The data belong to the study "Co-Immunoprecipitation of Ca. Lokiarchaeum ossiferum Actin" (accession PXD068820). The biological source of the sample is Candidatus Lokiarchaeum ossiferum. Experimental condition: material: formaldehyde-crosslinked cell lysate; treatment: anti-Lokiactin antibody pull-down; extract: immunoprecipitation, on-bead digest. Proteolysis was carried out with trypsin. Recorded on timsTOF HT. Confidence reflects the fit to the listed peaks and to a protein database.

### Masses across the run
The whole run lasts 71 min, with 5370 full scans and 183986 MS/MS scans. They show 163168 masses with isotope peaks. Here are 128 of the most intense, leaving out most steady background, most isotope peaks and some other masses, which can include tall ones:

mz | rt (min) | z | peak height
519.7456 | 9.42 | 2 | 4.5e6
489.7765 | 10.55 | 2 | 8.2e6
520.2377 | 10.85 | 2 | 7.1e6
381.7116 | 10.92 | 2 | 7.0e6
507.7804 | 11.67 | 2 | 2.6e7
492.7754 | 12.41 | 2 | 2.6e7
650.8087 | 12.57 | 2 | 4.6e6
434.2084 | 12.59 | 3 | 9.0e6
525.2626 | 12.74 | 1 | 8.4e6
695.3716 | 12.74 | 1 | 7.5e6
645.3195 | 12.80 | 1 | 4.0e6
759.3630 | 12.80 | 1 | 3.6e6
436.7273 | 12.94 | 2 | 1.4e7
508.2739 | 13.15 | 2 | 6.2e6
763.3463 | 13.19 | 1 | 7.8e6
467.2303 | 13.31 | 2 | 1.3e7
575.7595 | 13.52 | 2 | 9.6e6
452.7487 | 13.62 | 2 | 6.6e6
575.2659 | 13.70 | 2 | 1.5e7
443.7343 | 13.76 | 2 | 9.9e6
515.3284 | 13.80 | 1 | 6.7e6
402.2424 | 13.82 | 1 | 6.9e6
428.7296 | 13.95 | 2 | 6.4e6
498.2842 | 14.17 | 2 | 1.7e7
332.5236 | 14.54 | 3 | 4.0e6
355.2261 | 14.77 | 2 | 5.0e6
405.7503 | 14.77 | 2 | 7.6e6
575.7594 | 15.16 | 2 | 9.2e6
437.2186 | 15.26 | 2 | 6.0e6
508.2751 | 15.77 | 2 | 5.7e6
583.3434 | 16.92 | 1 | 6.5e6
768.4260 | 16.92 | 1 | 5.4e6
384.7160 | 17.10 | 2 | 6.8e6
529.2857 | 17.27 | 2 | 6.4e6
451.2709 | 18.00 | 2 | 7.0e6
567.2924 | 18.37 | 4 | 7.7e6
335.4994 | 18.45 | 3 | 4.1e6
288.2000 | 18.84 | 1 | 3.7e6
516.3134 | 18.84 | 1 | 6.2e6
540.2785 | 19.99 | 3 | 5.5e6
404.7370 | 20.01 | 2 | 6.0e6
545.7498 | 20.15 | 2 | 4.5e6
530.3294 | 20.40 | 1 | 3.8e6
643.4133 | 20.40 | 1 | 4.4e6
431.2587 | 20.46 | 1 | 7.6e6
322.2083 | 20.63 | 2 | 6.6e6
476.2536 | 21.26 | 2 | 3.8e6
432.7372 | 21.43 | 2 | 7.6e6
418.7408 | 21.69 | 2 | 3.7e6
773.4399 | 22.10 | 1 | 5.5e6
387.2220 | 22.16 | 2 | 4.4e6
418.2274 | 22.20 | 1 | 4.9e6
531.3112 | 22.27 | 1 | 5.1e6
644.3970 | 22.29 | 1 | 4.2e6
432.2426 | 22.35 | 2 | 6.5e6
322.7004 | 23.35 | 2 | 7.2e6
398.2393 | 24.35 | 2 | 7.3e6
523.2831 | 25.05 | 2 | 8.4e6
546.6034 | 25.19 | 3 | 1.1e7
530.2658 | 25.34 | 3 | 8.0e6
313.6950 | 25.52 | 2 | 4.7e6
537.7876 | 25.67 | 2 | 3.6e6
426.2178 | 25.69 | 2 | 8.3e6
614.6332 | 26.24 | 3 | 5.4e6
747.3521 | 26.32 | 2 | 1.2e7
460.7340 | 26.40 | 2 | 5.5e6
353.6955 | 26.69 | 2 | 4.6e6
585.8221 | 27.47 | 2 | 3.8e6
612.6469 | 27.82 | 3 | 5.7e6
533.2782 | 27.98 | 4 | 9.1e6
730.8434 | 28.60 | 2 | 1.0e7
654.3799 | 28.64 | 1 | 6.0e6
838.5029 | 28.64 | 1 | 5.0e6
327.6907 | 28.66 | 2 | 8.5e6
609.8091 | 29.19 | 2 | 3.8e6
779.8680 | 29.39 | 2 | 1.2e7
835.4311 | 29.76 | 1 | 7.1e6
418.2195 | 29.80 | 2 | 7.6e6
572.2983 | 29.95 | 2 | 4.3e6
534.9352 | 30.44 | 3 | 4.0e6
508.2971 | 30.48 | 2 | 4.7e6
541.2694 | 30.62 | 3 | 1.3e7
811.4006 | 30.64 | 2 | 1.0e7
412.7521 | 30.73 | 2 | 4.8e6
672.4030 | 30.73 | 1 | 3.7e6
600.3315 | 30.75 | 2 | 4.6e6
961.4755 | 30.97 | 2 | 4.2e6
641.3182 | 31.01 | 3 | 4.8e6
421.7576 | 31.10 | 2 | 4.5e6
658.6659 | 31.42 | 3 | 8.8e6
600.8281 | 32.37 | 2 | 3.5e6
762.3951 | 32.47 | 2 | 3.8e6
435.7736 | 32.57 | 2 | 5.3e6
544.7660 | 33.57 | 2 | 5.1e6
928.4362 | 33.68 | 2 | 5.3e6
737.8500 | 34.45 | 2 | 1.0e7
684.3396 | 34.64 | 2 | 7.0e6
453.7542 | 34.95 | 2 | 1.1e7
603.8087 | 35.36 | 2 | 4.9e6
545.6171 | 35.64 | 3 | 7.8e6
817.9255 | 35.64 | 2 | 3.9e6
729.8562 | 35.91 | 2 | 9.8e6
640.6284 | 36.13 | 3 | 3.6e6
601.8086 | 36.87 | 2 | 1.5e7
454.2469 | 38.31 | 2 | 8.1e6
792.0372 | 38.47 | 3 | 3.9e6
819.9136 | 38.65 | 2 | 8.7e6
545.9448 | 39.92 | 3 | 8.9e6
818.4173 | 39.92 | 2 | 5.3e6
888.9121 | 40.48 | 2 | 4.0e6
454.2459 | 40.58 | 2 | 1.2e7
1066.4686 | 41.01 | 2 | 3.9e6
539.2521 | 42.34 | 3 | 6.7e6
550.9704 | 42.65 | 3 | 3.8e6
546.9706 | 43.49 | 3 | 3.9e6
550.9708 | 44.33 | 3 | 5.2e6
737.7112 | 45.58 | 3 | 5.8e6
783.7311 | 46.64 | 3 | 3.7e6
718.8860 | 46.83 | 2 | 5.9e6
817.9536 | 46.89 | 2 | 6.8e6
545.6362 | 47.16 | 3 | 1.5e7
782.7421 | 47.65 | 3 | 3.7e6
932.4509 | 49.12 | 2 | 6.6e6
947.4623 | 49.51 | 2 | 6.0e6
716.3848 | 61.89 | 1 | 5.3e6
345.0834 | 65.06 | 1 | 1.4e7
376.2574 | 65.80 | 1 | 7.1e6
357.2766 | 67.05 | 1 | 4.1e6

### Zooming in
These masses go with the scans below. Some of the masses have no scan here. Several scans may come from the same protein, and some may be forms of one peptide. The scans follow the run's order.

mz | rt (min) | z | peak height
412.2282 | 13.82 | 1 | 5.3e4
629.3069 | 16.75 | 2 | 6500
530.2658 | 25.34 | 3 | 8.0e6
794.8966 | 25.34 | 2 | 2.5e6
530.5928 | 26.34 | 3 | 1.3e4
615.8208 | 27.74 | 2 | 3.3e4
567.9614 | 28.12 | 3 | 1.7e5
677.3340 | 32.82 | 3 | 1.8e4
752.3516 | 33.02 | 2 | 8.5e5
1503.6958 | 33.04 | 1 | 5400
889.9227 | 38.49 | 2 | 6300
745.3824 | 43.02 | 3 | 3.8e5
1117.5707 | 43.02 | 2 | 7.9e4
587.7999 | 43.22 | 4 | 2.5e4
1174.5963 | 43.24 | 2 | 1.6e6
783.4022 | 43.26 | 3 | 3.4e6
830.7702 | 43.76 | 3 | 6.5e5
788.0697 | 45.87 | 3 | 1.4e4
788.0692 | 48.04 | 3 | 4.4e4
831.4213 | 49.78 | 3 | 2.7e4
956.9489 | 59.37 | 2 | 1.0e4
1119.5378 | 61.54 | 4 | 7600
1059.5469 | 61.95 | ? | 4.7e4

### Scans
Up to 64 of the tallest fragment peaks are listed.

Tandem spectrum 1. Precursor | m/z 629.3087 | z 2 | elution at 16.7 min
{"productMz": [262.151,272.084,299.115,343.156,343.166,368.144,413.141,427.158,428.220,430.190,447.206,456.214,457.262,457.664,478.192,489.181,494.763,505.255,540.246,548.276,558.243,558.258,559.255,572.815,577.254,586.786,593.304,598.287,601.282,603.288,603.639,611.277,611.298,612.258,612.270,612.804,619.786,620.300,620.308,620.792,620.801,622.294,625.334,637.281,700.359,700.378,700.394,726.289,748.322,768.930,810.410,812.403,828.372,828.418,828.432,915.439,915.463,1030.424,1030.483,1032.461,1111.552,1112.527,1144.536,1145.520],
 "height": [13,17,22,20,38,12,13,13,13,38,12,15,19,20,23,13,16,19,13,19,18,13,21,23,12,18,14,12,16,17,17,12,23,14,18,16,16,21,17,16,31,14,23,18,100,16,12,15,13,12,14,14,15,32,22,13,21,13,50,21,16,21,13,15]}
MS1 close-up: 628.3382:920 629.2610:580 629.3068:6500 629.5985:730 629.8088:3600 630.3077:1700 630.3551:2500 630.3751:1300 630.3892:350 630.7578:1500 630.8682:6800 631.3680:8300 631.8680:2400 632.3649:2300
Top candidate: LNDSQAPKADAQ
Est. probability: 99%
Protein: Immunoglobulin G-binding protein A (spa, P38507, Staphylococcus aureus), a common contaminant
Interpreted peaks:
y7: 700.38
y8: 828.42
y9: 915.46
y10: 1030.48
y11: 1144.54
b3: 343.17
b5: 558.26
b11: 1111.55
y8-H2O: 810.41
b5-H2O: 540.25
b6-H2O: 611.28
b6-NH3: 612.27
precursor-H2O 2+: 620.30
precursor-NH3 2+: 620.79
precursor-H2O 2+ 13C: 620.80

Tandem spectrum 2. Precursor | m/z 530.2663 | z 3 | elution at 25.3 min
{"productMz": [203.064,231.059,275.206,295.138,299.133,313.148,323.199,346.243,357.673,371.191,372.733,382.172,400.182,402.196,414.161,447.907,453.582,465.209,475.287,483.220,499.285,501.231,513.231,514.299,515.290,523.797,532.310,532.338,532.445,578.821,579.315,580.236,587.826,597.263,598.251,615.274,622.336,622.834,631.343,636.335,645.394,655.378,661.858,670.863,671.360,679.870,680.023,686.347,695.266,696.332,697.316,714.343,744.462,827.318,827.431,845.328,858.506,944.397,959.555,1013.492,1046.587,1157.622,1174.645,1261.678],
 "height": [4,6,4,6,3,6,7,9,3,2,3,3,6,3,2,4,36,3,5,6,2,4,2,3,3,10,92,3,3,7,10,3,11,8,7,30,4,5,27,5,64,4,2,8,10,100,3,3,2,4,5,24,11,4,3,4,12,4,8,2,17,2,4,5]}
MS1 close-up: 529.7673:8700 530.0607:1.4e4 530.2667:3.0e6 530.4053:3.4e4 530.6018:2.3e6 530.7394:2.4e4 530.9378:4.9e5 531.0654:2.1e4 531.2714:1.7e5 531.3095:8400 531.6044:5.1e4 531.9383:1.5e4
Top candidate: DDPSQSTNVLGEAKK
Est. probability: 99%
Protein: Immunoglobulin G-binding protein A (spa, P38507, Staphylococcus aureus), a common contaminant
Interpreted peaks:
y2: 275.21
y3: 346.24
y4: 475.29
y5: 532.31
y6: 645.39
y6 2+: 323.20
y7: 744.46
y7 2+: 372.73
y8: 858.51
y9: 959.56
y10: 1046.59
y10 2+: 523.80
y11: 1174.65
y11 2+: 587.83
y12: 1261.68
y12 2+: 631.34
y13 2+: 679.87
y13 3+: 453.58
b2: 231.06
b8: 845.33
b9: 944.40
y5-H2O: 514.30
y11-NH3: 1157.62
y11-H2O 2+: 578.82
y11-NH3 2+: 579.32
y12-H2O 2+: 622.34
y12-NH3 2+: 622.83
y13-H2O 2+: 670.86
y13-NH3 2+: 671.36
b8-H2O: 827.32
a2: 203.06
internal-PSQ-H2O: 295.14
internal-PSQ: 313.15
internal-LGEA: 371.19
internal-PSQS: 400.18
internal-STNV: 402.20
internal-PSQST: 501.23
internal-PSQSTN: 615.27

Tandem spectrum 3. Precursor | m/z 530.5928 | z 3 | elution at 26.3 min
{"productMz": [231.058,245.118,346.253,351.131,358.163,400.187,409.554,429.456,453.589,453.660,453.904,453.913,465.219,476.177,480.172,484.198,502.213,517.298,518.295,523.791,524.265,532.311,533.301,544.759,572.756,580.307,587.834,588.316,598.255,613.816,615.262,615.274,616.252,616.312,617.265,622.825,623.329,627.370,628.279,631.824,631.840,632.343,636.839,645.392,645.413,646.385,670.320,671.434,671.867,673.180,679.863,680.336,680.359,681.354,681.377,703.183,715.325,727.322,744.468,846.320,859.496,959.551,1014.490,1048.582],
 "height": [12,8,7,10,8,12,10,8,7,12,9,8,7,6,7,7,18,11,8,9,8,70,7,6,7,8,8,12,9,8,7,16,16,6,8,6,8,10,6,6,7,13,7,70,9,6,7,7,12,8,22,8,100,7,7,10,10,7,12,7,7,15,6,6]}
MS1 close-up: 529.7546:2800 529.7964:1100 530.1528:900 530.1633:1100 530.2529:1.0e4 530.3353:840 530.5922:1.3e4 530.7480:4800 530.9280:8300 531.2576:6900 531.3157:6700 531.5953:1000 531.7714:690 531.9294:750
Relative to scan 2, the neutral mass is about 0.98 Da heavier. The peaks in common include that scan's b2, y5, y6, y7, y9 and y10 2+. Moved by the same mass, divided by the ion's charge: that scan's b8 to 846.32, y11 2+ to 588.32, y12 2+ to 631.84, y13 2+ to 680.36.
Top candidate: DDPSQ(deam)STNVLGEAKK
Est. probability: 90%
Lower-ranked matches: DDPSQSTN(deam)VLGEAKK - 5%
Protein: Immunoglobulin G-binding protein A (spa, P38507, Staphylococcus aureus), a common contaminant
Interpreted peaks (best match):
y5: 532.31
y6: 645.39
y7: 744.47
y9: 959.55
y10 2+: 523.79
y11 2+: 588.32
y12 2+: 631.84
y13 2+: 680.36
b2: 231.06
b8: 846.32
y6-H2O: 627.37
y12-H2O 2+: 622.83
y12-NH3 2+: 623.33
internal-PSQ(deam)ST: 502.21

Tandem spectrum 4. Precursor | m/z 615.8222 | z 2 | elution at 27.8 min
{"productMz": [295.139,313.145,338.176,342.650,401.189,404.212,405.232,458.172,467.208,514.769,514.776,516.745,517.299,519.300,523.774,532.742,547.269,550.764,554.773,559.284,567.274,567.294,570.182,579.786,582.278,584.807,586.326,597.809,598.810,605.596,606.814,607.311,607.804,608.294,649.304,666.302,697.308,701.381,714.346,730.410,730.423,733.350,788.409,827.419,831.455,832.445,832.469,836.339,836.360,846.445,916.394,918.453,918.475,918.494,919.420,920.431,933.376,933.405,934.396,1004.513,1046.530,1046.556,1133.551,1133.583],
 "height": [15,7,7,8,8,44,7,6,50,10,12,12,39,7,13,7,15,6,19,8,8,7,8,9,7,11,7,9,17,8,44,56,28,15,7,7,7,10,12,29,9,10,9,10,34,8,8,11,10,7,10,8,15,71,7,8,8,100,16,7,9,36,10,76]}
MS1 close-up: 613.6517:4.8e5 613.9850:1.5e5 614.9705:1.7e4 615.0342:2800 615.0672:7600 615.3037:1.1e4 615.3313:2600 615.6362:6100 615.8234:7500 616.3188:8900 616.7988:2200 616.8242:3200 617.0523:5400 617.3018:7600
Top candidate: PSQSTNVLGEAK
Est. probability: 99%
Protein: Immunoglobulin G-binding protein A (spa, P38507, Staphylococcus aureus), a common contaminant
Interpreted peaks:
y4: 404.21
y5: 517.30
y7: 730.41
y8: 831.46
y9: 918.49
y10: 1046.56
y10 2+: 523.77
y11: 1133.58
y11 2+: 567.29
b3: 313.15
b7: 714.35
b8: 827.42
y10-H2O 2+: 514.77
b3-H2O: 295.14
b7-NH3: 697.31
precursor-H2O 2+: 606.81
precursor-NH3 2+: 607.31

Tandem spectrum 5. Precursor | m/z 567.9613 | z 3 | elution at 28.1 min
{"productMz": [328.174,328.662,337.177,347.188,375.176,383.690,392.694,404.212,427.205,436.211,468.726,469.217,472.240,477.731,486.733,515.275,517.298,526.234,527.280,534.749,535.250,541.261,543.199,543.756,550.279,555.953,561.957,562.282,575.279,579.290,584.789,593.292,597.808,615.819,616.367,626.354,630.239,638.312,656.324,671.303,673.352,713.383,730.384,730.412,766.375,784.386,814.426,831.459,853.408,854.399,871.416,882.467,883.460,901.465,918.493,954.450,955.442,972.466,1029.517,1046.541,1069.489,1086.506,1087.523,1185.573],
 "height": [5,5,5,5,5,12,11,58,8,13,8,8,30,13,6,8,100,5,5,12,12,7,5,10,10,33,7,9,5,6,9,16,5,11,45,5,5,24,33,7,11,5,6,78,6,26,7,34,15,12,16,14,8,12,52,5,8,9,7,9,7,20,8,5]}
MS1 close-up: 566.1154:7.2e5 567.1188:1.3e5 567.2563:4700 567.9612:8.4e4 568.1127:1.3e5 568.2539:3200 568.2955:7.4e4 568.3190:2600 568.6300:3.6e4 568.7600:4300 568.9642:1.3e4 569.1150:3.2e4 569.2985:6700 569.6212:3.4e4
Relative to scan 4, the neutral mass is about 471.23 Da heavier. Recurring here: that scan's y4, y5, y7, y8, y9 and y10. Shifted by that mass: that scan's b3 to 784.39 (b7 here), b7 to 1185.57 (b11 here).
Top candidate: LKDDPSQSTNVLGEAK
Est. probability: 99%
Protein: Immunoglobulin G-binding protein A (spa, P38507, Staphylococcus aureus), a common contaminant
Interpreted peaks:
y3: 347.19
y4: 404.21
y5: 517.30
y6: 616.37
y7: 730.41
y8: 831.46
y9: 918.49
y10: 1046.54
y12 2+: 615.82
b4: 472.24
b6: 656.32
b6 2+: 328.66
b7: 784.39
b7 2+: 392.69
b8: 871.42
b8 2+: 436.21
b9: 972.47
b9 2+: 486.73
b10: 1086.51
b10 2+: 543.76
b11: 1185.57
b11 2+: 593.29
y7-NH3: 713.38
y8-NH3: 814.43
y9-NH3: 901.47
y10-NH3: 1029.52
b6-H2O: 638.31
b7-H2O: 766.38
b7-H2O 2+: 383.69
b8-H2O: 853.41
b8-NH3: 854.40
b8-H2O 2+: 427.21
b9-H2O: 954.45
b9-NH3: 955.44
b9-H2O 2+: 477.73
b10-NH3: 1069.49
b10-H2O 2+: 534.75
b10-NH3 2+: 535.25
precursor-H2O 3+: 561.96
precursor-NH3 3+: 562.28

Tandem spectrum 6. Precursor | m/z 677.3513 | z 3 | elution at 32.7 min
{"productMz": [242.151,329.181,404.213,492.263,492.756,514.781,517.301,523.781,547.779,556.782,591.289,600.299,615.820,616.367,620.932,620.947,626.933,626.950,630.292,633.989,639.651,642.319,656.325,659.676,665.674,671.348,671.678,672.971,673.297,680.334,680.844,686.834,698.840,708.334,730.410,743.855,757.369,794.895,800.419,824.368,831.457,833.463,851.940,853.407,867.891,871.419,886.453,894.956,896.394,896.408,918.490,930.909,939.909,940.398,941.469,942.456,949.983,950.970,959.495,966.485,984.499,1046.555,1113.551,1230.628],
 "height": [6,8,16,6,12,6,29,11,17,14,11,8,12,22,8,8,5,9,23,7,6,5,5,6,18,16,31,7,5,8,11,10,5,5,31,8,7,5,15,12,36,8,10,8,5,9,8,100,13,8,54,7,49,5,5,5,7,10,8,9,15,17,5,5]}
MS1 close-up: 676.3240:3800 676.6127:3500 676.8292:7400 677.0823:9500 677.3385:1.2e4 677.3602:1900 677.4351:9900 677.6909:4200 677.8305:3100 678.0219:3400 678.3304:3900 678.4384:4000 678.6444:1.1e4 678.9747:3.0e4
Compared with scan 5, this peptide measures about 328.17 Da heavier. Shared peaks include scan 5's y4, y5, y6, y7, y8, y9, y10 and y12 2+. Moved by the same mass, divided by the ion's charge: scan 5's b4 to 800.42 (b7 here), b6 to 984.50 (b9 here), b6 2+ to 492.76 (b9 2+ here), b7 2+ to 556.78 (b10 2+ here), b8 2+ to 600.30 (b11 2+ here).
Top candidate: IQSLKDDPSQSTNVLGEAK
Est. probability: 99%
Protein: Immunoglobulin G-binding protein A (spa, P38507, Staphylococcus aureus), a common contaminant
Interpreted peaks:
y4: 404.21
y5: 517.30
y6: 616.37
y7: 730.41
y8: 831.46
y9: 918.49
y10: 1046.56
y10 2+: 523.78
y12: 1230.63
y12 2+: 615.82
y15 2+: 794.90
y17 2+: 894.96
b2: 242.15
b3: 329.18
b7: 800.42
b9: 984.50
b9 2+: 492.76
b10 2+: 556.78
b11 2+: 600.30
b14 2+: 757.37
b18 2+: 942.46
y10-H2O 2+: 514.78
y17-NH3 2+: 886.45
y18-H2O 2+: 949.98
b9-H2O: 966.49
b10-H2O 2+: 547.78
b11-H2O 2+: 591.29
b12-NH3 2+: 642.32
b13-H2O 2+: 698.84
precursor-H2O 3+: 671.35
precursor-NH3 3+: 671.68

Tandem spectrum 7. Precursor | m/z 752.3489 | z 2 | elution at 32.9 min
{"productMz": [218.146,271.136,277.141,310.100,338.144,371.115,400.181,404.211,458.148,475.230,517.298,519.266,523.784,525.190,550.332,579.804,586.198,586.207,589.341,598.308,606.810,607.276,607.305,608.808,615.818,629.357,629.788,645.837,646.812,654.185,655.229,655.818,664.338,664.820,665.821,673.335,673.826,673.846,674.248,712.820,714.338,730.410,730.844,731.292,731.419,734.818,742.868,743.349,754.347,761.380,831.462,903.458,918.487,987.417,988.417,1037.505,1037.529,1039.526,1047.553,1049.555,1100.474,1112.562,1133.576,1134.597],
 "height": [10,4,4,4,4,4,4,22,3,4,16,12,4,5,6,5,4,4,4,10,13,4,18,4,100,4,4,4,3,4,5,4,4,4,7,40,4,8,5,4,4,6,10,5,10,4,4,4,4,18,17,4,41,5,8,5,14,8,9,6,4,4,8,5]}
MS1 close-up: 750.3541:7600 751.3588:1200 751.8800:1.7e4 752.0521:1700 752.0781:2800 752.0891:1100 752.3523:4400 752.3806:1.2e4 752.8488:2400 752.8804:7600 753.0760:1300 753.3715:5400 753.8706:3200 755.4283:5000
Against scan 5, this peptide measures about 198.18 Da lighter. Recurring here: that scan's y4, y5, y7, y8, y9 and y12 2+. Moved by the same mass: that scan's b6 to 458.15 (b4 here), b7 to 586.21 (b5 here).
Top candidate: (carb)-DDPSQSTNVLGEAK
Est. probability: 85%
Protein: Immunoglobulin G-binding protein A (spa, P38507, Staphylococcus aureus), a common contaminant
Interpreted peaks:
y2: 218.15
y4: 404.21
y5: 517.30
y7: 730.41
y8: 831.46
y9: 918.49
y10 2+: 523.78
y11: 1133.58
y12 2+: 615.82
y13 2+: 673.34
b3: 371.12
b4: 458.15
b5: 586.21
b9: 987.42
b10: 1100.47
y12-H2O 2+: 606.81
y12-NH3 2+: 607.31
y13-H2O 2+: 664.34
y13-NH3 2+: 664.82
b6-H2O: 655.23
precursor-H2O 2+: 743.35
internal-PSQS: 400.18

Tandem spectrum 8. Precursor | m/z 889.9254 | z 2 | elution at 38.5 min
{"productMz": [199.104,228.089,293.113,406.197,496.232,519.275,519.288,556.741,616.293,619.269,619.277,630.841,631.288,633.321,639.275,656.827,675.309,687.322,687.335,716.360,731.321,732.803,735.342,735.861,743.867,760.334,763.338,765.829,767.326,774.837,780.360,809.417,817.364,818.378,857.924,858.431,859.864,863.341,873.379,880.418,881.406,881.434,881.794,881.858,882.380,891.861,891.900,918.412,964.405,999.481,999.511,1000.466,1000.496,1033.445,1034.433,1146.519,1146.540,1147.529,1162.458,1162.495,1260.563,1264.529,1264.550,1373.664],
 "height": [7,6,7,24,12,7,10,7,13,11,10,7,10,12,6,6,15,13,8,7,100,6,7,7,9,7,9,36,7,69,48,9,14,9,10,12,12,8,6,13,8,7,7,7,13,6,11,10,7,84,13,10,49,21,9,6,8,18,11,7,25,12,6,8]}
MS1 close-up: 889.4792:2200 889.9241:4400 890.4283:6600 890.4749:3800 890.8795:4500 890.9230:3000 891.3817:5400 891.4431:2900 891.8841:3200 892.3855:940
Top candidate: YEILNM(ox)PNLNEEQR
Est. probability: 85%
Protein: Immunoglobulin G-binding protein A (spa, P38507, Staphylococcus aureus), a common contaminant
Interpreted peaks:
y5: 675.31
y8: 999.48
y9: 1146.52
y10: 1260.56
y11: 1373.66
y11 2+: 687.32
y12 2+: 743.87
b2: 293.11
b3: 406.20
b4: 519.29
b5: 633.32
b6: 780.36
y12-NH3 2+: 735.34
b5-NH3: 616.29
b6-CH4SO: 716.36
b6-NH3: 763.34
precursor-CH4SO 2+: 857.92
precursor-NH3 2+: 881.41
precursor-CH4SO 2+ 13C: 858.43

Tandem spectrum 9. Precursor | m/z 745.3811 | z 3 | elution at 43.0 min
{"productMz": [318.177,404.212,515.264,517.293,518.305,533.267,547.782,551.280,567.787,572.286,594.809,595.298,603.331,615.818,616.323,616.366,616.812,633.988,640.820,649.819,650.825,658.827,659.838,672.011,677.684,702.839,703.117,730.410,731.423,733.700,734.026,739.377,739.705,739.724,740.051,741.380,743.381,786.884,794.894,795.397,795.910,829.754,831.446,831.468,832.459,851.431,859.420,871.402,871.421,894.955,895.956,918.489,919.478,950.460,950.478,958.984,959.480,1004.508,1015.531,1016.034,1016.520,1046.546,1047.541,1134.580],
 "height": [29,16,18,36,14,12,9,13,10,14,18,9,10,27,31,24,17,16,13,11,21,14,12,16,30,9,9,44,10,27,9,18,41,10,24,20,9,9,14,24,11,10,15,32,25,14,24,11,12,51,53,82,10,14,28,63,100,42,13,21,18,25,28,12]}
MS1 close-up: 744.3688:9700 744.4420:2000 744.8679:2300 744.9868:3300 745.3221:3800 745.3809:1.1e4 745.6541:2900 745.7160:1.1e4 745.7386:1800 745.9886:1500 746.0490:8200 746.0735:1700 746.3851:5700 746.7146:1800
Compared with scan 6, the neutral mass is about 204.09 Da heavier. Recurring here: scan 6's y6, y7, y8, y9, y10, y12 2+, y15 2+ and y17 2+. Moved by the same mass, divided by the ion's charge: that scan's b3 to 533.27 (b5 here), b7 to 1004.51 (b9 here), b9 2+ to 594.81 (b11 2+ here), b10 2+ to 658.83 (b12 2+ here), b14 2+ to 859.42 (b16 2+ here).
Top candidate: GFIQSLKDDPSQSTNVLGEAK
Est. probability: 99%
Protein: Immunoglobulin G-binding protein A (spa, P38507, Staphylococcus aureus), a common contaminant
Interpreted peaks:
y4: 404.21
y5: 517.29
y6: 616.37
y7: 730.41
y8: 831.45
y9: 918.49
y10: 1046.55
y12 2+: 615.82
y15 2+: 794.89
y16 2+: 851.43
y17 2+: 894.96
y18 2+: 958.98
y19 2+: 1015.53
b3: 318.18
b5: 533.27
b9: 1004.51
b10 2+: 551.28
b11 2+: 594.81
b12 2+: 658.83
b16 2+: 859.42
y18-NH3 2+: 950.46
b5-H2O: 515.26
b12-H2O 2+: 649.82
precursor-H2O 3+: 739.38
precursor-NH3 3+: 739.71
y12 2+ 13C: 616.32
y15 2+ 13C: 795.40
y18 2+ 13C: 959.48
y19 2+ 13C: 1016.03
y10 13C: 1047.54

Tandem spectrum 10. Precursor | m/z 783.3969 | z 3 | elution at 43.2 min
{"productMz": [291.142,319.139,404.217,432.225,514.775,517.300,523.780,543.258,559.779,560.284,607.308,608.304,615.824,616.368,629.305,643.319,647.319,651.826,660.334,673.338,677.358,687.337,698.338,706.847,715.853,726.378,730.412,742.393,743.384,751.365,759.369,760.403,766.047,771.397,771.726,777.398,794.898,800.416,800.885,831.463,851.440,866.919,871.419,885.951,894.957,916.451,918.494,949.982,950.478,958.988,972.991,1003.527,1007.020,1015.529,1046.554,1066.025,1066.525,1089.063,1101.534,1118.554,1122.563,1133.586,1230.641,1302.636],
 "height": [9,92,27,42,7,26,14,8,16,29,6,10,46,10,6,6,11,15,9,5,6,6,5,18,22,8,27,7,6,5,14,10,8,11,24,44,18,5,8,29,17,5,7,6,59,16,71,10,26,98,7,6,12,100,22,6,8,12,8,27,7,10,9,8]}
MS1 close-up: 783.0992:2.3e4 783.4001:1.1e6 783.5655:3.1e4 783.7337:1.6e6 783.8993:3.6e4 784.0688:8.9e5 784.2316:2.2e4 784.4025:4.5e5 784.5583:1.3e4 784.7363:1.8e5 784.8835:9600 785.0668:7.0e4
Relative to scan 9, the neutral mass is about 114.05 Da heavier. The peaks in common include scan 9's y9, y10, y12 2+, y15 2+, y16 2+, y17 2+, y18 2+ and y19 2+. Shifted by that mass, divided by the ion's charge: scan 9's b3 to 432.23 (b4 here), b5 to 647.32 (b6 here), b9 to 1118.55 (b10 here), b10 2+ to 608.30 (b11 2+ here), b11 2+ to 651.83 (b12 2+ here).
Top candidate: NGFIQSLKDDPSQSTNVLGEAK
Est. probability: 99%
Protein: Immunoglobulin G-binding protein A (spa, P38507, Staphylococcus aureus), a common contaminant
Interpreted peaks:
y4: 404.22
y5: 517.30
y6: 616.37
y7: 730.41
y8: 831.46
y9: 918.49
y10: 1046.55
y10 2+: 523.78
y11: 1133.59
y12: 1230.64
y12 2+: 615.82
y13 2+: 673.34
y15 2+: 794.90
y16 2+: 851.44
y17 2+: 894.96
y18 2+: 958.99
y19 2+: 1015.53
y19 3+: 677.36
y20 2+: 1089.06
y20 3+: 726.38
b3: 319.14
b4: 432.23
b5: 560.28
b6: 647.32
b7: 760.40
b9: 1003.53
b10: 1118.55
b10 2+: 559.78
b11 2+: 608.30
b12: 1302.64
b12 2+: 651.83
b13 2+: 715.85
b14 2+: 759.37
b16 2+: 866.92
b17 2+: 916.45
b18 2+: 972.99
b20 2+: 1066.03
b21 2+: 1101.53
y10-H2O 2+: 514.78
y12-NH3 2+: 607.31
y17-H2O 2+: 885.95
y18-H2O 2+: 949.98
y18-NH3 2+: 950.48
y19-NH3 2+: 1007.02
b5-NH3: 543.26
b6-H2O: 629.31
b7-H2O: 742.39
b13-H2O 2+: 706.85
b15-H2O 2+: 800.89
precursor-H2O 3+: 777.40
b20 2+ 13C: 1066.53

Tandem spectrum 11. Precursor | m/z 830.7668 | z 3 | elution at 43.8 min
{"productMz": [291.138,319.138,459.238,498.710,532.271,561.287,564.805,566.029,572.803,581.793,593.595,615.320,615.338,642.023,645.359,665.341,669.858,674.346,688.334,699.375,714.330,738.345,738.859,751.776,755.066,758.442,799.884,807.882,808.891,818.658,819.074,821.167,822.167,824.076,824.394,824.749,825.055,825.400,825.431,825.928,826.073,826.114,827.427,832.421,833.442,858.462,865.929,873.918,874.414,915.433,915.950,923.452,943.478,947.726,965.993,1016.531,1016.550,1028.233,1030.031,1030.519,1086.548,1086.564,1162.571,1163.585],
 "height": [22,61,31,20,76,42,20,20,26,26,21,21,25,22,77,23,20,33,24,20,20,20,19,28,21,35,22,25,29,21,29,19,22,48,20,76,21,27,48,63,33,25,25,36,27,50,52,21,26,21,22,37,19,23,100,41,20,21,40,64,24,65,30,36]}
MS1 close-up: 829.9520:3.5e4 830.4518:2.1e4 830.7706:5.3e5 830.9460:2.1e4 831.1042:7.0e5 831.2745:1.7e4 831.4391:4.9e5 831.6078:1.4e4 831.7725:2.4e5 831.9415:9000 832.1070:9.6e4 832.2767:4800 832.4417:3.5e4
Top candidate: unassigned

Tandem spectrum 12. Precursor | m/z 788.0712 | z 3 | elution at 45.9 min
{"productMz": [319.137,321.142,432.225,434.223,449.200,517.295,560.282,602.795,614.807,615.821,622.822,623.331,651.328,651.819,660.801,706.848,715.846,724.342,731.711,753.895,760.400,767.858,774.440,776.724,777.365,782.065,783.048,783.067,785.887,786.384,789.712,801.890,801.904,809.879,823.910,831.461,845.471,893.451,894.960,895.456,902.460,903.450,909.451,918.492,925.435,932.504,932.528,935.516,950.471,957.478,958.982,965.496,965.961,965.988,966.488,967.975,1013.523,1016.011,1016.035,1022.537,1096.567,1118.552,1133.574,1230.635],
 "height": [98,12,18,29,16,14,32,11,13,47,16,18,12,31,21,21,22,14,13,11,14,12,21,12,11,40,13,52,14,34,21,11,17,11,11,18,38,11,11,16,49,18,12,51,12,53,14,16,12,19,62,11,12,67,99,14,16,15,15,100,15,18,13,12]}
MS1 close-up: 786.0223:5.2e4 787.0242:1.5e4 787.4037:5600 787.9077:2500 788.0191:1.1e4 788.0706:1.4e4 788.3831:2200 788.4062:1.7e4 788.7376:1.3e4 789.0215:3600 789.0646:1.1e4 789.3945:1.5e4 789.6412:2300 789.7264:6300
Top candidate: unknown

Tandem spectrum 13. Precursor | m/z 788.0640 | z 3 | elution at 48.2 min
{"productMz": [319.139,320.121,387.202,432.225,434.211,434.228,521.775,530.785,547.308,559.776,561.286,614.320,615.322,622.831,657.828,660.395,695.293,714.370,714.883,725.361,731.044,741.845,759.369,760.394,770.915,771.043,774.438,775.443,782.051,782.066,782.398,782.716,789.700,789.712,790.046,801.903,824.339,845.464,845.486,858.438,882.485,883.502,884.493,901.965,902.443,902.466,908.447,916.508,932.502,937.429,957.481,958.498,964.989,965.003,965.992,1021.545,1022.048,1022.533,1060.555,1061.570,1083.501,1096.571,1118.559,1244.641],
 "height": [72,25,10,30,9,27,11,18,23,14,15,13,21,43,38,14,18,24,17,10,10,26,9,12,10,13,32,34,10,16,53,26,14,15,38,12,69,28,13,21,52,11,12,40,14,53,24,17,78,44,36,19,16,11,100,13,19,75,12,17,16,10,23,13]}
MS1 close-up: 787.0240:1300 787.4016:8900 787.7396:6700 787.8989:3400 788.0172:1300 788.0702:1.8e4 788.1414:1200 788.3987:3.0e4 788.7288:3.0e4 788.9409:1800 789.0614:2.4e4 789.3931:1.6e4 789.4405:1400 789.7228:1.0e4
Top candidate: NGFIQSLKDDPSQSTNVLGE(me)AK
Est. probability: 30%
Protein: Immunoglobulin G-binding protein A (spa, P38507, Staphylococcus aureus), a common contaminant, if the peptide is right
Interpreted peaks:
y8: 845.46
y9: 932.50
y10: 1060.56
y10 2+: 530.79
y12: 1244.64
y12 2+: 622.83
y15 2+: 801.90
y16 2+: 858.44
y17 2+: 901.97
y18 2+: 965.99
y19 2+: 1022.53
y20 3+: 731.04
b3: 319.14
b4: 432.23
b7: 760.39
b10: 1118.56
b10 2+: 559.78
b14 2+: 759.37
y10-H2O 2+: 521.78
y12-NH3 2+: 614.32
y18-NH3 2+: 957.48
precursor-H2O 3+: 782.07
precursor-NH3 3+: 782.40
y17 2+ 13C: 902.47

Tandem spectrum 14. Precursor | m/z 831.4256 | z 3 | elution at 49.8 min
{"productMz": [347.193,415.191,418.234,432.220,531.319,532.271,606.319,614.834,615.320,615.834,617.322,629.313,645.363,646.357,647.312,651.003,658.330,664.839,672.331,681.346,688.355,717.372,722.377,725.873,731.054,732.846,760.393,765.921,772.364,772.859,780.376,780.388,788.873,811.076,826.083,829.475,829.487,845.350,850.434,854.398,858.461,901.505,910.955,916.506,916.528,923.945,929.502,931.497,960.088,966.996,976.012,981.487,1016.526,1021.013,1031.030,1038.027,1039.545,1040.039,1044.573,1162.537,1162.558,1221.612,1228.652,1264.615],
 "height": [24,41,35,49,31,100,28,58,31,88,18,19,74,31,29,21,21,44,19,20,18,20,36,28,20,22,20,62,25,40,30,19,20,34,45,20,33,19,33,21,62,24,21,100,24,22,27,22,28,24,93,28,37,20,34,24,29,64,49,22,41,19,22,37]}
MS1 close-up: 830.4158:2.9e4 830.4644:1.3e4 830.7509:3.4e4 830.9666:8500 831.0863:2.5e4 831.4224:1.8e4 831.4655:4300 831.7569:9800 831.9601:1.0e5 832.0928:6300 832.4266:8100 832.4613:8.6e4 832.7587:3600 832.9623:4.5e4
Top candidate: NGFIQSLKDDP(ox)SQSTNVLGEAKK
Est. probability: 25%
Protein: Immunoglobulin G-binding protein A (spa, P38507, Staphylococcus aureus), a common contaminant, if the peptide is right
Interpreted peaks:
y18 2+: 967.00
y19 2+: 1031.03
b4: 432.22
b6: 647.31
b7: 760.39
b4-NH3: 415.19
b6-H2O: 629.31

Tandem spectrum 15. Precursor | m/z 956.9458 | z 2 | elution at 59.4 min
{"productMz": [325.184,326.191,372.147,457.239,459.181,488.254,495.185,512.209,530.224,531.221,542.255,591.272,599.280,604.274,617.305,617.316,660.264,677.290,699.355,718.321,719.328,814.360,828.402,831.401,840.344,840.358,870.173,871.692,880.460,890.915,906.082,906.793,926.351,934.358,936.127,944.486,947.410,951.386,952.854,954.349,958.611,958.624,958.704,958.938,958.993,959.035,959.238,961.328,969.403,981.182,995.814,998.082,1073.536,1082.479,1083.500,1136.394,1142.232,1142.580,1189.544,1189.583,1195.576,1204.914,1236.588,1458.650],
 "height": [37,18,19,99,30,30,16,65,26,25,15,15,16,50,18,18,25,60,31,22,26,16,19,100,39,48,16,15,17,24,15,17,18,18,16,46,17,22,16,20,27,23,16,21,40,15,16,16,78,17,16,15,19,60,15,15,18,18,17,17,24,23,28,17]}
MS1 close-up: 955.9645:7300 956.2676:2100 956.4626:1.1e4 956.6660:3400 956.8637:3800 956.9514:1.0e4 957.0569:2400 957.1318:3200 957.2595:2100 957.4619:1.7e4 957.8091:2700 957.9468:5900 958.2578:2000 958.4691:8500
Top candidate: DQQSAFYEILNM(ox)PNLN
Est. probability: 99%
Protein: Immunoglobulin G-binding protein A (spa, P38507, Staphylococcus aureus), a common contaminant
Interpreted peaks:
y4: 457.24
y5: 604.27
y6: 718.32
y7: 831.40
y8: 944.49
y9: 1073.54
y10: 1236.59
b3: 372.15
b4: 459.18
b5: 530.22
b6: 677.29
b7: 840.36
b8: 969.40
b9: 1082.48
b10: 1195.58
b5-H2O: 512.21
b6-NH3: 660.26
b8-H2O: 951.39
internal-ILNM(ox): 488.25

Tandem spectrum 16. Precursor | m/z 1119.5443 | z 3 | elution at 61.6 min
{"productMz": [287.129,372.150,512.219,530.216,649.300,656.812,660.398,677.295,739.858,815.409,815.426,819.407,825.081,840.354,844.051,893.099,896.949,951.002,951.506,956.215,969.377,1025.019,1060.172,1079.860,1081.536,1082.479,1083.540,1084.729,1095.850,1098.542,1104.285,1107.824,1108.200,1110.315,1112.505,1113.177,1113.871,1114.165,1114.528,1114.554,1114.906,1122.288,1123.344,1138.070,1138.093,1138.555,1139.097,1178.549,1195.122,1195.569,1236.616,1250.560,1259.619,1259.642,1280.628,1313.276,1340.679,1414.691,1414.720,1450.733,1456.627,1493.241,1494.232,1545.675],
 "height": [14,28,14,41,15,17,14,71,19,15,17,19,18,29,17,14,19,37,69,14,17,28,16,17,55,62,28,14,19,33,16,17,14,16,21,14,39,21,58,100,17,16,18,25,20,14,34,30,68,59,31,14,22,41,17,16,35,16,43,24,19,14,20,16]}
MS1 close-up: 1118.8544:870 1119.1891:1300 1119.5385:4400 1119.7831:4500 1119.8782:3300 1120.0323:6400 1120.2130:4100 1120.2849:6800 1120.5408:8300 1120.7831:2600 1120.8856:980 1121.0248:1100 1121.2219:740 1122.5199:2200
Top candidate: DQQSAFYEILNM(ox)PNLNEEQR(me)NGFIQSLK
Est. probability: 10%
Lower-ranked matches: DQQSAFYEILNM(ox)PNLNEE(me)QRNGFIQSLK - 10%; DQQSAFYEILNM(ox)PNLNE(me)EQRNGFIQSLK - 10%
Protein: Immunoglobulin G-binding protein A (spa, P38507, Staphylococcus aureus), a common contaminant, if the peptide is right
Interpreted peaks (best match):
y16 2+: 951.00
y18 2+: 1081.54
y19 2+: 1138.07
y22 2+: 1340.68
y25 2+: 1493.24
b3: 372.15
b5: 530.22
b6: 677.30
b7: 840.35
b8: 969.38
b9: 1082.48
b10: 1195.57
b12: 1456.63
b5-H2O: 512.22
b10-NH3: 1178.55
precursor-NH3 3+: 1113.87
y16 2+ 13C: 951.51

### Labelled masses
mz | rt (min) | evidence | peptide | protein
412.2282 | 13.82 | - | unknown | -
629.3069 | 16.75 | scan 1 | LNDSQAPKADAQ | spa of Staphylococcus aureus, a contaminant
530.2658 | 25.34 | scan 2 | DDPSQSTNVLGEAKK | spa of Staphylococcus aureus, a contaminant
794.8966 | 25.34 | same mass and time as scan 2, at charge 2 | DDPSQSTNVLGEAKK | spa of Staphylococcus aureus, a contaminant
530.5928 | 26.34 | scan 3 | DDPSQ(deam)STNVLGEAKK (site uncertain) | spa of Staphylococcus aureus, a contaminant
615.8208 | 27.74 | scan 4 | PSQSTNVLGEAK | spa of Staphylococcus aureus, a contaminant
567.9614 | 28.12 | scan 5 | LKDDPSQSTNVLGEAK | spa of Staphylococcus aureus, a contaminant
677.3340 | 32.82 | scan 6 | IQSLKDDPSQSTNVLGEAK | spa of Staphylococcus aureus, a contaminant
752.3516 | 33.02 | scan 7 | (carb)-DDPSQSTNVLGEAK | spa of Staphylococcus aureus, a contaminant
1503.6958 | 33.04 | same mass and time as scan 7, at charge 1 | (carb)-DDPSQSTNVLGEAK | spa of Staphylococcus aureus, a contaminant
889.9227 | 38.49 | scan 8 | YEILNM(ox)PNLNEEQR | spa of Staphylococcus aureus, a contaminant
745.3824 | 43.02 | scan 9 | GFIQSLKDDPSQSTNVLGEAK | spa of Staphylococcus aureus, a contaminant
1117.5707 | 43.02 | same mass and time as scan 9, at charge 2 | GFIQSLKDDPSQSTNVLGEAK | spa of Staphylococcus aureus, a contaminant
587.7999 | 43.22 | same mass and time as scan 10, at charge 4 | NGFIQSLKDDPSQSTNVLGEAK | spa of Staphylococcus aureus, a contaminant
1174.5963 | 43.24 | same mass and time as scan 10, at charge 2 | NGFIQSLKDDPSQSTNVLGEAK | spa of Staphylococcus aureus, a contaminant
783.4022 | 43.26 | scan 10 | NGFIQSLKDDPSQSTNVLGEAK | spa of Staphylococcus aureus, a contaminant
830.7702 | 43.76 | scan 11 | unknown | -
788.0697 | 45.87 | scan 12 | unknown | -
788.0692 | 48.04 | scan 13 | NGFIQSLKDDPSQSTNVLGE(me)AK (only a guess) | spa of Staphylococcus aureus, a contaminant, if the peptide is right
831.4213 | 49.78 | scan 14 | NGFIQSLKDDP(ox)SQSTNVLGEAKK (only a guess) | spa of Staphylococcus aureus, a contaminant, if the peptide is right
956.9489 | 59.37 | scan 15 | DQQSAFYEILNM(ox)PNLN | spa of Staphylococcus aureus, a contaminant
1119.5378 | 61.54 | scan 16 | DQQSAFYEILNM(ox)PNLNEEQR(me)NGFIQSLK (only a guess) | spa of Staphylococcus aureus, a contaminant, if the peptide is right
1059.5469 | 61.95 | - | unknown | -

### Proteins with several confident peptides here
- Scans 1, 2, 3, 4, 5, 6, 7, 8, 9, 10 and 15: 10 peptides of Immunoglobulin G-binding protein A (spa, P38507, Staphylococcus aureus), a common contaminant. These scans cover residues 85-96 and 103-145 of its 508 residues. Scans 13, 14 and 16 may belong here too.